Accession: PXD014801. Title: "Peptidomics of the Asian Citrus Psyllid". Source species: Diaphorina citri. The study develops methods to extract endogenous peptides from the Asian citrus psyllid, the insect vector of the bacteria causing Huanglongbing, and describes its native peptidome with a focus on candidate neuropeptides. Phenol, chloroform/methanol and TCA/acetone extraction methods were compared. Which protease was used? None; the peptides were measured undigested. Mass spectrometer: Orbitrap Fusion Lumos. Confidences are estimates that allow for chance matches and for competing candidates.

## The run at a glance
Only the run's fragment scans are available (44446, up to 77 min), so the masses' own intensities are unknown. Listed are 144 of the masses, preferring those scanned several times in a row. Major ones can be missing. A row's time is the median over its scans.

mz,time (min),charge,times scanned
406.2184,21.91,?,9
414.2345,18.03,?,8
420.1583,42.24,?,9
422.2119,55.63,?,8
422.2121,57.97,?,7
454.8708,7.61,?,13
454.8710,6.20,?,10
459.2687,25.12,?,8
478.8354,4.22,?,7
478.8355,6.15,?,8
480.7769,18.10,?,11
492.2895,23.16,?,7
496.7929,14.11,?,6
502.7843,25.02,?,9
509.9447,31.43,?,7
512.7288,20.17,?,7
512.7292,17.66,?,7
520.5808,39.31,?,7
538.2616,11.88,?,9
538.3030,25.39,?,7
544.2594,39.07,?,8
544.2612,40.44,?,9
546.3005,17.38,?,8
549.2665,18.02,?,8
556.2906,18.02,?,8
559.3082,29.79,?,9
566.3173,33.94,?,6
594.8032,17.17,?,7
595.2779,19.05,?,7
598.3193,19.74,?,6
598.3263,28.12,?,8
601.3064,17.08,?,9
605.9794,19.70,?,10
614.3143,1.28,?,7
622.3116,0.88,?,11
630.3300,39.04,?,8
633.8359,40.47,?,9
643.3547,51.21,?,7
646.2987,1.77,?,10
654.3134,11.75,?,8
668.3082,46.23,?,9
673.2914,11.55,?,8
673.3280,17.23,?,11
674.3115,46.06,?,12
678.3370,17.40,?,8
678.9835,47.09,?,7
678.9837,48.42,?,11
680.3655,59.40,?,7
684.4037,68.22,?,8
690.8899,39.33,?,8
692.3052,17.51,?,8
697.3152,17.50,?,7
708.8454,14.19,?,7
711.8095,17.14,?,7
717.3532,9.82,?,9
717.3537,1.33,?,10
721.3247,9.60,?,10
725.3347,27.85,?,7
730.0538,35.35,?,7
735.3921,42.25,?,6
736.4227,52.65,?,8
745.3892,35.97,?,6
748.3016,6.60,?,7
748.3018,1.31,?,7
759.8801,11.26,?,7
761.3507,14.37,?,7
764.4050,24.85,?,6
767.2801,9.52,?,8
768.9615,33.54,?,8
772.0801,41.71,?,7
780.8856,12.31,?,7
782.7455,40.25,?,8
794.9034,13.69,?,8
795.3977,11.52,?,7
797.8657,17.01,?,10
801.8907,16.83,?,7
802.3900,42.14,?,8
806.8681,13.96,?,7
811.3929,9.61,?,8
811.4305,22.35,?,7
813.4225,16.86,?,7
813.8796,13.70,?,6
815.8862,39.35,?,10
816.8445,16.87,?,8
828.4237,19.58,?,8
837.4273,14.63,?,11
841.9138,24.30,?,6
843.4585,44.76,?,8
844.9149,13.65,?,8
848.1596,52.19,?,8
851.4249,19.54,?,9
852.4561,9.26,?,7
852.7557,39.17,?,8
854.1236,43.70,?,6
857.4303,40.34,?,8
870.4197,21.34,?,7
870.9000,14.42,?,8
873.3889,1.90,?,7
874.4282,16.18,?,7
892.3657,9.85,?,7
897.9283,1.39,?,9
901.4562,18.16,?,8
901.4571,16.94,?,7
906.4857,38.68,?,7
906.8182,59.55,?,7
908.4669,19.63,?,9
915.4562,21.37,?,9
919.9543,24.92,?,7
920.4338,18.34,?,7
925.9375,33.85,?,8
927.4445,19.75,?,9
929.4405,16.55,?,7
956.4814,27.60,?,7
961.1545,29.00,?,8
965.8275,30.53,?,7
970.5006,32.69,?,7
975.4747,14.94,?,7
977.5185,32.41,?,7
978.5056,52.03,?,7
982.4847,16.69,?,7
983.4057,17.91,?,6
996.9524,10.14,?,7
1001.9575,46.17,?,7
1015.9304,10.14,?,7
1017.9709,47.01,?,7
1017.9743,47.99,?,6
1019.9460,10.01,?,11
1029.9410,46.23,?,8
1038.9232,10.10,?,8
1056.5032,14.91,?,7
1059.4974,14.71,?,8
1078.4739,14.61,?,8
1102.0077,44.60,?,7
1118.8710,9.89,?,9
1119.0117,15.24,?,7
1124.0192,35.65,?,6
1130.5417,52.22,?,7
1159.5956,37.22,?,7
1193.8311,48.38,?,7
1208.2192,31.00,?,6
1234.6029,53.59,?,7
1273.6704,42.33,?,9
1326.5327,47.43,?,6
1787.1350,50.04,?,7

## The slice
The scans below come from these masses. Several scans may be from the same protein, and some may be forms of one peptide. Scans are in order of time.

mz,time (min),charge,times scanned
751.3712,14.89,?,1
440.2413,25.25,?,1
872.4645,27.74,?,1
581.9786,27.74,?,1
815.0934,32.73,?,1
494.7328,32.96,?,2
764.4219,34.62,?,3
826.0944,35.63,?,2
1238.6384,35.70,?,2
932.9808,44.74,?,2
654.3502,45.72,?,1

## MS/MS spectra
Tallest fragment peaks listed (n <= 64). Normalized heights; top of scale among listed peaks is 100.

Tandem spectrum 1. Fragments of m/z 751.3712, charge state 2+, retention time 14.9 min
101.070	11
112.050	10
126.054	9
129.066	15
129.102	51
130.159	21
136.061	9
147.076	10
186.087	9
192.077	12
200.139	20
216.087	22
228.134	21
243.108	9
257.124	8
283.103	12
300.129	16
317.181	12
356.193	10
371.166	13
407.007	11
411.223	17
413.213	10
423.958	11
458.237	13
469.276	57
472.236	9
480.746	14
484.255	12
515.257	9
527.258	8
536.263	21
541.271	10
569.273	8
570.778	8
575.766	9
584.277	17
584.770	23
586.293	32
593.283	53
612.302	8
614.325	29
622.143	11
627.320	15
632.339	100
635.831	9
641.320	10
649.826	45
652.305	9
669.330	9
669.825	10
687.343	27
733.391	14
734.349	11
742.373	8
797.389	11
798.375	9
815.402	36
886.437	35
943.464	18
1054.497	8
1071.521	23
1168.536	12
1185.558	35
Assignments: {"y2": 147.076, "y4": 317.181, "b2": 129.066, "b5": 458.237, "b6": 515.257, "b7": 586.293, "b8": 687.343, "b9": 815.402, "b10": 886.437, "b11": 943.464, "b11^2": 472.236, "b12": 1071.521, "b12^2": 536.263, "b13": 1185.558, "b13^2": 593.283, "b14^2": 649.826, "y3-H2O": 186.087, "b7-NH3": 569.273, "b8-H2O": 669.330, "b9-H2O": 797.389, "b9-NH3": 798.375, "b12-NH3": 1054.497, "b12-H2O^2": 527.258, "b13-NH3": 1168.536, "b13-H2O^2": 584.277, "b13-NH3^2": 584.770, "b14-NH3^2": 641.320, "b15-NH3^2": 669.825, "a2": 101.070, "prec-H2O^2": 742.373, "int. NI-CO": 200.139, "int. NI": 228.134, "int. QN": 243.108, "int. QAG": 257.124, "int. GQN": 300.129, "int. QNI": 356.193, "int. AGQN": 371.166, "int. GQNI": 413.213}
Matches: {"AGSNKGATQAGQNIGAG": 0.99}
Protein: Transgelin (LOC103518515, A0A1S3DH29)

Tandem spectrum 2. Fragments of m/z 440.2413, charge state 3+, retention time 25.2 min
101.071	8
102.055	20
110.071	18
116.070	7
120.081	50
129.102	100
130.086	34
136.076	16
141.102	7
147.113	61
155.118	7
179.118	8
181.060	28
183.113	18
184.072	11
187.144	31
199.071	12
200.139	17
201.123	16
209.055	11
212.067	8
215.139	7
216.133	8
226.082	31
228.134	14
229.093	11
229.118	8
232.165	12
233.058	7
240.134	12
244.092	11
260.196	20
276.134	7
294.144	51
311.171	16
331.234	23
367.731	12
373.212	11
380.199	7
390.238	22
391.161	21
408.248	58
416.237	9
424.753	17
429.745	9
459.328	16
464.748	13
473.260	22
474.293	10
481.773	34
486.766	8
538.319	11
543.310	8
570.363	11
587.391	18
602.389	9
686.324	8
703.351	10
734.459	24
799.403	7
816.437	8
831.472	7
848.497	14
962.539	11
Assignments: {"y1": 147.113, "y2": 260.196, "y3": 331.234, "y4": 459.328, "y5": 587.391, "y6": 734.459, "y6^2": 367.731, "y7": 848.497, "y7^2": 424.753, "y8": 962.539, "y8^2": 481.773, "y9^2": 538.319, "b2": 244.092, "y1-H2O": 129.102, "y1-NH3": 130.086, "y5-NH3": 570.363, "y7-NH3": 831.472, "y7-NH3^2": 416.237, "y8-NH3^2": 473.260, "b2-H2O": 226.082, "a1": 102.055, "Imm-Q": 101.071, "Imm-F": 120.081}
Matches: {"ENINNFQKAIK": 0.99}
Protein: Transgelin (LOC103518515, A0A1S3DH29)

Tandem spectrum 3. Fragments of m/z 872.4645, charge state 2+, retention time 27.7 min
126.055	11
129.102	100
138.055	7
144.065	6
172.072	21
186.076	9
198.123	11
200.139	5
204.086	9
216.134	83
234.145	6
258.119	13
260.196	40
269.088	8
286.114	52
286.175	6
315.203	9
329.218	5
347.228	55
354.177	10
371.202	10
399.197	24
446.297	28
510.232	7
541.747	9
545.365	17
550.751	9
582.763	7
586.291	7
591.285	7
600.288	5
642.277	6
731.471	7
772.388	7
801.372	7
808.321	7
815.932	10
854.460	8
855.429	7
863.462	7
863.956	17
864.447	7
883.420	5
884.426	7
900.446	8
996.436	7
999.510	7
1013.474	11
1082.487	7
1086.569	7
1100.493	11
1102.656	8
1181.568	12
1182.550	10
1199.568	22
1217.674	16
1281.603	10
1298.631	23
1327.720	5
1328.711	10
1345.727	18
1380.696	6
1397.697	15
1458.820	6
Assignments: {"y2": 260.196, "y3": 347.228, "y4": 446.297, "y5": 545.365, "y7": 731.471, "y10": 1102.656, "y11": 1217.674, "y12": 1345.727, "y13": 1458.820, "b2": 172.072, "b3": 286.114, "b4": 399.197, "b6": 642.277, "b8": 884.426, "b9": 1013.474, "b10": 1100.493, "b10^2": 550.751, "b11": 1199.568, "b11^2": 600.288, "b12": 1298.631, "b13": 1397.697, "y3-H2O": 329.218, "y12-H2O": 1327.720, "y12-NH3": 1328.711, "b3-NH3": 269.088, "b5-NH3": 510.232, "b9-NH3": 996.436, "b10-H2O": 1082.487, "b10-H2O^2": 541.747, "b11-H2O": 1181.568, "b11-NH3": 1182.550, "b11-H2O^2": 591.285, "b12-NH3": 1281.603, "a3": 258.119, "a4": 371.202, "prec-H2O^2": 863.462, "prec-NH3^2": 863.956, "int. SK-H2O": 198.123, "int. SK": 216.134, "int. SVV": 286.175, "int. VSK": 315.203}
Matches: {"NGNIQDNKESVVVSKI": 0.99}
Protein: Facilitated trehalose transporter Tret1-like (LOC103509168, A0A1S3D0X1)

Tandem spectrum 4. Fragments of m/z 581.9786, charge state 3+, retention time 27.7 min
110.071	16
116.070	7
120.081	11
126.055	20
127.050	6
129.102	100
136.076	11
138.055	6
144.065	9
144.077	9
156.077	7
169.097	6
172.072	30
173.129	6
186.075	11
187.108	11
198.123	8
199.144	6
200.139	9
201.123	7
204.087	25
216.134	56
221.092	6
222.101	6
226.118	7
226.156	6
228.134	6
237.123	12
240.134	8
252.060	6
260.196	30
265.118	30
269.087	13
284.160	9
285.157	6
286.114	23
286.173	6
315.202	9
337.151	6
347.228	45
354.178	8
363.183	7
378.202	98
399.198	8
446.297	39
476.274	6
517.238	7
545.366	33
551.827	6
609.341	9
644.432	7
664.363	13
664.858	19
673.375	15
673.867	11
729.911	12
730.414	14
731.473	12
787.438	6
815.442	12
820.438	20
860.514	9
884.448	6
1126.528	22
Same neutral mass as scan 3, at another charge and at about the same time. The peaks in common include scan 3's b2, b3, b4, y2, y3, y4, y5 and y7.
Assignments: {"y2": 260.196, "y3": 347.228, "y4": 446.297, "y5": 545.366, "y6": 644.432, "y7": 731.473, "y8": 860.514, "y10^2": 551.827, "y11^2": 609.341, "y12^2": 673.375, "y13^2": 729.911, "y15^2": 815.442, "b2": 172.072, "b3": 286.114, "b4": 399.198, "y12-H2O^2": 664.363, "y12-NH3^2": 664.858, "b3-NH3": 269.087, "a2": 144.077, "int. GNI": 285.157, "int. VSK": 315.202, "y13^2 iso1": 730.414}
Matches: {"NGNIQDNKESVVVSKI": 0.99}
Protein: Facilitated trehalose transporter Tret1-like (LOC103509168, A0A1S3D0X1)

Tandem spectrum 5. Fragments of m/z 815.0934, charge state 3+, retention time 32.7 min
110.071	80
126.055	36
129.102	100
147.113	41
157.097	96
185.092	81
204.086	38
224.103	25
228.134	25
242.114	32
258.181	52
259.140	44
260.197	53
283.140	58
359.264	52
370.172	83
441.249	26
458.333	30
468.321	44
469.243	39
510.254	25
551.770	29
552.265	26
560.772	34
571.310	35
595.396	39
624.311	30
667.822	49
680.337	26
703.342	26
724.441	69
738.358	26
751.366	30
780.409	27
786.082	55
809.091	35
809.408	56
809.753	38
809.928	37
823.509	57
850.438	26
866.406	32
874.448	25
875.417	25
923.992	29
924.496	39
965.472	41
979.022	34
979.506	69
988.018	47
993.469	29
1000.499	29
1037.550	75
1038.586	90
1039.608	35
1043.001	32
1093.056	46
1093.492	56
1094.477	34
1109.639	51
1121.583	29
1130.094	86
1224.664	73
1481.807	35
Assignments: {"y1": 147.113, "y2": 260.197, "y3": 359.264, "y4": 458.333, "y5": 595.396, "y6": 724.441, "y7": 823.509, "y9": 1038.586, "y10": 1109.639, "y11": 1224.664, "y14": 1481.807, "y15^2": 809.928, "y16^2": 874.448, "y17^2": 923.992, "y18^2": 988.018, "y19^2": 1037.550, "y21^2": 1130.094, "y22^3": 786.082, "b2": 185.092, "b3": 242.114, "b4": 370.172, "b5": 469.243, "b10^2": 510.254, "b11^2": 560.772, "b13^2": 667.822, "b14^2": 703.342, "b19^2": 993.469, "b20^2": 1043.001, "y1-H2O": 129.102, "y18-H2O^2": 979.022, "y18-NH3^2": 979.506, "y20-NH3^2": 1093.056, "y21-NH3^2": 1121.583, "b3-H2O": 224.103, "b11-H2O^2": 551.770, "b11-NH3^2": 552.265, "a2": 157.097, "a5": 441.249, "prec-H2O^3": 809.091, "prec-NH3^3": 809.408, "int. QV": 228.134, "int. PGQ": 283.140, "Imm-H": 110.071, "y17^2 iso1": 924.496}
Matches: {"SPGQVQVEHGTVDASQVEHVVLK": 0.99}
Protein: Pleckstrin homology domain-containing family J member 1 (LOC103513128, A0A1S3D941)

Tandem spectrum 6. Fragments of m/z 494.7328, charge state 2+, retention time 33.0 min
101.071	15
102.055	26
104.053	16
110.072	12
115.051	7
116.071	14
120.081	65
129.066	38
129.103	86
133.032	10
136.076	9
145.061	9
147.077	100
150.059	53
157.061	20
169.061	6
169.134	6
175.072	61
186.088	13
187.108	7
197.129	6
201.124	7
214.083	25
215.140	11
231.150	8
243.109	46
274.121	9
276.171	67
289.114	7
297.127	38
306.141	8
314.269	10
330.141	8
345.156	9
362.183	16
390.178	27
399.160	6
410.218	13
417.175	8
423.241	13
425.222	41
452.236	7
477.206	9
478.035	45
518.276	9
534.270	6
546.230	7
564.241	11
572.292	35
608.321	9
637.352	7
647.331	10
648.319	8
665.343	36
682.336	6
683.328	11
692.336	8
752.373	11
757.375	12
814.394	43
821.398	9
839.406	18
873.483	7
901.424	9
Assignments: {"y1": 150.059, "y2": 297.127, "y3": 425.222, "y4": 572.292, "y6": 757.375, "y7": 814.394, "y8": 901.424, "b2": 175.072, "b4": 289.114, "b5": 417.175, "b6": 564.241, "b7": 692.336, "b8": 839.406, "y5-NH3": 683.328, "b2-H2O": 157.061, "b3-H2O": 214.083, "b5-H2O": 399.160, "b6-H2O": 546.230, "b8-H2O": 821.398, "a2": 147.077, "int. GG": 115.051, "int. SG": 145.061, "int. GQ": 186.088, "int. GGQ": 243.109, "int. FK": 276.171, "int. SGGQ": 330.141, "int. GGQF": 390.178, "int. FKF": 423.241, "Imm-Q": 101.071, "Imm-M": 104.053, "Imm-F": 120.081}
Matches: {"SSGGQFKFM": 0.99}
Protein: Transgelin (LOC103518515, A0A1S3DH29)

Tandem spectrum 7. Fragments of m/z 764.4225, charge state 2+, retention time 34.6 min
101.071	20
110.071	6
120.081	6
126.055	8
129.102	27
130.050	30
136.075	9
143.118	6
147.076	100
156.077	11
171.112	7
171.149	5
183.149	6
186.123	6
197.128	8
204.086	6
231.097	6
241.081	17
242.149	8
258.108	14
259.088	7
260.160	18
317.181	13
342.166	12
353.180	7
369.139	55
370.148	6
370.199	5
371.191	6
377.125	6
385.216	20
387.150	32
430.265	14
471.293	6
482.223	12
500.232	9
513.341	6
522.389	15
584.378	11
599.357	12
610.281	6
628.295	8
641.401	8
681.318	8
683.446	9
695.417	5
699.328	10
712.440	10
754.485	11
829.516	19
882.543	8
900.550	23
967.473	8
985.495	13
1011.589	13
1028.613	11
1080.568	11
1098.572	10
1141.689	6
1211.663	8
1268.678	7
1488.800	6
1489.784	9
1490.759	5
Assignments: {"y1": 147.076, "y2": 260.160, "y3": 317.181, "y4": 430.265, "y8": 829.516, "y9": 900.550, "y10": 1028.613, "y11": 1141.689, "b2": 259.088, "b3": 387.150, "b4": 500.232, "b5": 628.295, "b6": 699.328, "b9": 985.495, "b10": 1098.572, "b11": 1211.663, "b12": 1268.678, "y1-NH3": 130.050, "y2-H2O": 242.149, "y7-H2O": 754.485, "y9-H2O": 882.543, "y10-NH3": 1011.589, "b2-H2O": 241.081, "b3-H2O": 369.139, "b4-H2O": 482.223, "b5-H2O": 610.281, "b6-H2O": 681.318, "b9-H2O": 967.473, "b10-H2O": 1080.568, "a2": 231.097, "int. IG-CO": 143.118, "int. IG": 171.112, "int. GK": 186.123, "int. EQ": 258.108, "int. EQL-H2O": 353.180, "int. EQL": 371.191, "int. QAGK": 385.216, "Imm-Q": 101.071}
Matches: {"EEQLQAGKTIIGLQ": 0.99}
Protein: Transgelin (LOC103518515, A0A1S3DH29)

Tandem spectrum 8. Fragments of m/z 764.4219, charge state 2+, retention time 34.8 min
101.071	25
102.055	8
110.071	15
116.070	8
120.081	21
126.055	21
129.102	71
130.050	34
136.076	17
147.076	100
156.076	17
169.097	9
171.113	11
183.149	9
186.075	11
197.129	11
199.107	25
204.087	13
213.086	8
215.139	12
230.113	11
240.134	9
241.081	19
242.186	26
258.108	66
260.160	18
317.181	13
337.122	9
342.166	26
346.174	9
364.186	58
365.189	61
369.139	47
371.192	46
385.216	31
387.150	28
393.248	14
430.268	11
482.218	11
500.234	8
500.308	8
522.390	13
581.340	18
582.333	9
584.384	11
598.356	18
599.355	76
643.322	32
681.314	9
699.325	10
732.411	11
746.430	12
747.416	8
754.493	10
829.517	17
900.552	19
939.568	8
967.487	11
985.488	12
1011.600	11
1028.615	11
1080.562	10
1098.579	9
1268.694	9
Same precursor as scan 7 and at about the same time. The peaks in common include scan 7's b12, y1, y2, y3, y4, y8, y9 and y10.
Assignments: {"y1": 147.076, "y2": 260.160, "y3": 317.181, "y4": 430.268, "y8": 829.517, "y9": 900.552, "y10": 1028.615, "b3": 387.150, "b4": 500.234, "b6": 699.325, "b9": 985.488, "b10": 1098.579, "b12": 1268.694, "y1-NH3": 130.050, "y7-H2O": 754.493, "b2-H2O": 241.081, "b3-H2O": 369.139, "b4-H2O": 482.218, "b6-H2O": 681.314, "b9-H2O": 967.487, "b10-H2O": 1080.562, "a1": 102.055, "int. EQL": 371.192, "int. QAGK": 385.216, "Imm-Q": 101.071}
Matches: {"EEQLQAGKTIIGLQ": 0.99}
Protein: Transgelin (LOC103518515, A0A1S3DH29)

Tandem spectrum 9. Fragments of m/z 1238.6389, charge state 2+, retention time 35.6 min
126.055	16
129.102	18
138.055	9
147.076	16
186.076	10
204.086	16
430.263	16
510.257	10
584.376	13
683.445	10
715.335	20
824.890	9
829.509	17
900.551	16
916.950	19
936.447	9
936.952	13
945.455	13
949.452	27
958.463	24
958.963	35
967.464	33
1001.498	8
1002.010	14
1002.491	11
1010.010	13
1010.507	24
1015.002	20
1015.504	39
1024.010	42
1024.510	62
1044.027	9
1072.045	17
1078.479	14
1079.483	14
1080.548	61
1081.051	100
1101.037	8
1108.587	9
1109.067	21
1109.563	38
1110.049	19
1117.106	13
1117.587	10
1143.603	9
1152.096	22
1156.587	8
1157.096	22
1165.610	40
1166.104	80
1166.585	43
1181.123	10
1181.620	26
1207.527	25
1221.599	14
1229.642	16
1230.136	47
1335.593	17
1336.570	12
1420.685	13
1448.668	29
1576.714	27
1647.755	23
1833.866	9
Compared with scan 7, this peptide measures about 948.43 Da heavier. Recurring here: scan 7's y1, y4, y8 and y9. Moved by the same mass: that scan's b2 to 1207.527 (b10 here), b3 to 1335.593 (b11 here), b4 to 1448.668 (b12 here), b5 to 1576.714 (b13 here), b6 to 1647.755 (b14 here).
Assignments: {"y1": 147.076, "y4": 430.263, "y8": 829.509, "y9": 900.551, "y21^2": 1181.123, "b6": 715.335, "b8": 949.452, "b9": 1078.479, "b10": 1207.527, "b11": 1335.593, "b12": 1448.668, "b13": 1576.714, "b14": 1647.755, "b16^2": 916.950, "b17^2": 967.464, "b18^2": 1024.010, "b19^2": 1080.548, "b20^2": 1109.067, "b21^2": 1165.610, "b17-H2O^2": 958.463, "b17-NH3^2": 958.963, "b18-H2O^2": 1015.002, "b18-NH3^2": 1015.504, "b19-NH3^2": 1072.045, "b21-H2O^2": 1156.587, "b21-NH3^2": 1157.096, "prec-H2O^2": 1229.642, "prec-NH3^2": 1230.136, "b18^2 iso1": 1024.510, "b9 iso1": 1079.483, "b19^2 iso1": 1081.051, "b20^2 iso1": 1109.563, "b21^2 iso1": 1166.104, "y21^2 iso1": 1181.620}
Matches: {"DEAKRDFSEEQLQAGKTIIGLQ": 0.99}
Protein: Transgelin (LOC103518515, A0A1S3DH29)

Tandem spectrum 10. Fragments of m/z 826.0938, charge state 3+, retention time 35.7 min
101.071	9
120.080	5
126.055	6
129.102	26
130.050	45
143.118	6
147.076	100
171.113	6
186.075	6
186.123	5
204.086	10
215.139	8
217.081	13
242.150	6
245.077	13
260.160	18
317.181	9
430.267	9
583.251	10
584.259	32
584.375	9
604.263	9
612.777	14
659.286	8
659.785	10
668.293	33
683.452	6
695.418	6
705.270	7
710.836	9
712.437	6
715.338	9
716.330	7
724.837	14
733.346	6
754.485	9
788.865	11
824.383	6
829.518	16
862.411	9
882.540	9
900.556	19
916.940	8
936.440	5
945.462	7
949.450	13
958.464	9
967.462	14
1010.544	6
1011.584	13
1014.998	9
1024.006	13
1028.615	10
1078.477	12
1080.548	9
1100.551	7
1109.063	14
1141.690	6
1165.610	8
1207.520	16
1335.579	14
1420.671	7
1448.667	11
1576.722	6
Same neutral mass as scan 9, at another charge and at about the same time. The peaks in common include scan 9's b18^2, b19^2, b20^2, b21^2, y1, y4, y8 and y9.
Assignments: {"y1": 147.076, "y2": 260.160, "y3": 317.181, "y4": 430.267, "y8": 829.518, "y9": 900.556, "y10": 1028.615, "y11": 1141.690, "b2": 245.077, "b6": 715.338, "b7": 862.411, "b9": 1078.477, "b10": 1207.520, "b10^2": 604.263, "b11": 1335.579, "b11^2": 668.293, "b12": 1448.667, "b12^2": 724.837, "b13": 1576.722, "b13^2": 788.865, "b14^2": 824.383, "b16^2": 916.940, "b17^2": 967.462, "b18^2": 1024.006, "b19^2": 1080.548, "b20^2": 1109.063, "b21^2": 1165.610, "y1-NH3": 130.050, "y2-H2O": 242.150, "y7-H2O": 754.485, "y9-H2O": 882.540, "y10-NH3": 1011.584, "b11-H2O^2": 659.286, "b11-NH3^2": 659.785, "b12-NH3^2": 716.330, "b17-H2O^2": 958.464, "b18-H2O^2": 1014.998, "b20-NH3^2": 1100.551, "a2": 217.081, "a12": 1420.671, "int. IG-CO": 143.118, "int. IG": 171.113, "int. GK": 186.123, "int. TI": 215.139, "Imm-Q": 101.071, "Imm-F": 120.080}
Matches: {"DEAKRDFSEEQLQAGKTIIGLQ": 0.99}
Protein: Transgelin (LOC103518515, A0A1S3DH29)

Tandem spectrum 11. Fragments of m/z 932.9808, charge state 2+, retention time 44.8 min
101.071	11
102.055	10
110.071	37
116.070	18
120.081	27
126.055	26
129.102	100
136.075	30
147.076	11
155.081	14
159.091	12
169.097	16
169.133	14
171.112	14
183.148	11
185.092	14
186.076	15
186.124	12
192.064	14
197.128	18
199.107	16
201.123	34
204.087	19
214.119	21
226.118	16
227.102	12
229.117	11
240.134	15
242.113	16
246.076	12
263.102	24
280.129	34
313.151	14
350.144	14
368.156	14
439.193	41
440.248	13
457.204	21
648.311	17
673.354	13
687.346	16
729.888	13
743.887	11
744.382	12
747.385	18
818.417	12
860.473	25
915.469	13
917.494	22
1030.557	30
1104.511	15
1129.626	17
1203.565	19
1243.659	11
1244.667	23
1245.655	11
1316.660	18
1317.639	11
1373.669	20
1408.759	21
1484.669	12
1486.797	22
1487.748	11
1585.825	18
Assignments: {"y2": 280.129, "y13": 1408.759, "b3": 242.113, "b6": 457.204, "b12": 1104.511, "b13": 1203.565, "b14": 1316.660, "b15": 1373.669, "b15^2": 687.346, "b16^2": 743.887, "b17": 1585.825, "y2-NH3": 263.102, "b5-H2O": 368.156, "b6-H2O": 439.193, "a3": 214.119, "int. GAP": 226.118, "int. PSGA": 313.151, "int. PVGEHQ": 648.311, "Imm-Q": 101.071, "Imm-E": 102.055, "Imm-H": 110.071, "Imm-F": 120.081, "b16^2 iso1": 744.382}
Matches: {"SGPSGAPVGEHQVLGLVNF": 0.90}
Protein: Chorion class high-cysteine HCB protein 13-like (LOC103507681, A0A1S3CYF9)

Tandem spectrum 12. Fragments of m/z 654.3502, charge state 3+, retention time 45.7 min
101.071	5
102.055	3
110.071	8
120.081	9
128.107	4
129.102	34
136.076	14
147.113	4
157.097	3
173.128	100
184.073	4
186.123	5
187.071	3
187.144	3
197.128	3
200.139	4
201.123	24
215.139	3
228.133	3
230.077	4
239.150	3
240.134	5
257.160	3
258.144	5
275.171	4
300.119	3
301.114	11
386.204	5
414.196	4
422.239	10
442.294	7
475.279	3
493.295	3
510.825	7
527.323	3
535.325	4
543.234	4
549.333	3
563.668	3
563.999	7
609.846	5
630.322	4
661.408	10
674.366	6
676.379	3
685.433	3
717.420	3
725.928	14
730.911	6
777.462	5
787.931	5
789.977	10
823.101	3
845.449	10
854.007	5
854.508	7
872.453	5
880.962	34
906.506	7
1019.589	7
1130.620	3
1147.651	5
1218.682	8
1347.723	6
Assignments: {"y1": 147.113, "y2": 275.171, "y3": 422.239, "y4": 535.325, "y6": 777.462, "y7": 906.506, "y8": 1019.589, "y9": 1147.651, "y10": 1218.682, "y10^2": 609.846, "y11": 1347.723, "y11^2": 674.366, "y12^2": 730.911, "y13^2": 787.931, "y14^2": 845.449, "y15^2": 880.962, "b2": 201.123, "y1-H2O": 129.102, "y2-H2O": 257.160, "y2-NH3": 258.144, "y9-NH3": 1130.620, "y15-NH3^2": 872.453, "a2": 173.128, "int. AD": 187.071, "int. NL-CO": 200.139, "int. NL": 228.133, "int. DN": 230.077, "int. ADN": 301.114, "int. IADN": 414.196, "Imm-Q": 101.071, "Imm-E": 102.055, "Imm-F": 120.081}
Matches: {"SIADNLEAQLENKIFQK": 0.99}
Protein: Pseudouridylate synthase 1 homolog (LOC103509769, A0A3Q0IU94)

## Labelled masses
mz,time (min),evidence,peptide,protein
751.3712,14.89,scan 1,AGSNKGATQAGQNIGAG,Transgelin (A0A1S3DH29)
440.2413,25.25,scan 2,ENINNFQKAIK,Transgelin (A0A1S3DH29)
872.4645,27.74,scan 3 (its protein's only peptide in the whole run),NGNIQDNKESVVVSKI,Facilitated trehalose transporter Tret1-like (A0A1S3D0X1) (rests on one peptide)
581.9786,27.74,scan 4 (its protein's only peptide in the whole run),NGNIQDNKESVVVSKI,Facilitated trehalose transporter Tret1-like (A0A1S3D0X1) (rests on one peptide)
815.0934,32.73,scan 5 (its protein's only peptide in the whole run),SPGQVQVEHGTVDASQVEHVVLK,Pleckstrin homology domain-containing family J member 1 (A0A1S3D941) (rests on one peptide)
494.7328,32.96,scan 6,SSGGQFKFM,Transgelin (A0A1S3DH29)
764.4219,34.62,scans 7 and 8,EEQLQAGKTIIGLQ,Transgelin (A0A1S3DH29)
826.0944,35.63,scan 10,DEAKRDFSEEQLQAGKTIIGLQ,Transgelin (A0A1S3DH29)
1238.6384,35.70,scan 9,DEAKRDFSEEQLQAGKTIIGLQ,Transgelin (A0A1S3DH29)
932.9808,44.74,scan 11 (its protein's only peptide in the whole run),SGPSGAPVGEHQVLGLVNF,Chorion class high-cysteine HCB protein 13-like (A0A1S3CYF9) (rests on one peptide)
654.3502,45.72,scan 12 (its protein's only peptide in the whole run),SIADNLEAQLENKIFQK,Pseudouridylate synthase 1 homolog (A0A3Q0IU94) (rests on one peptide)

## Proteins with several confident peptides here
- Scans 1, 2, 6, 7, 8, 9 and 10: 5 peptides of Transgelin (LOC103518515, A0A1S3DH29). These scans cover residues 68-87 and 139-177 of its 184 residues.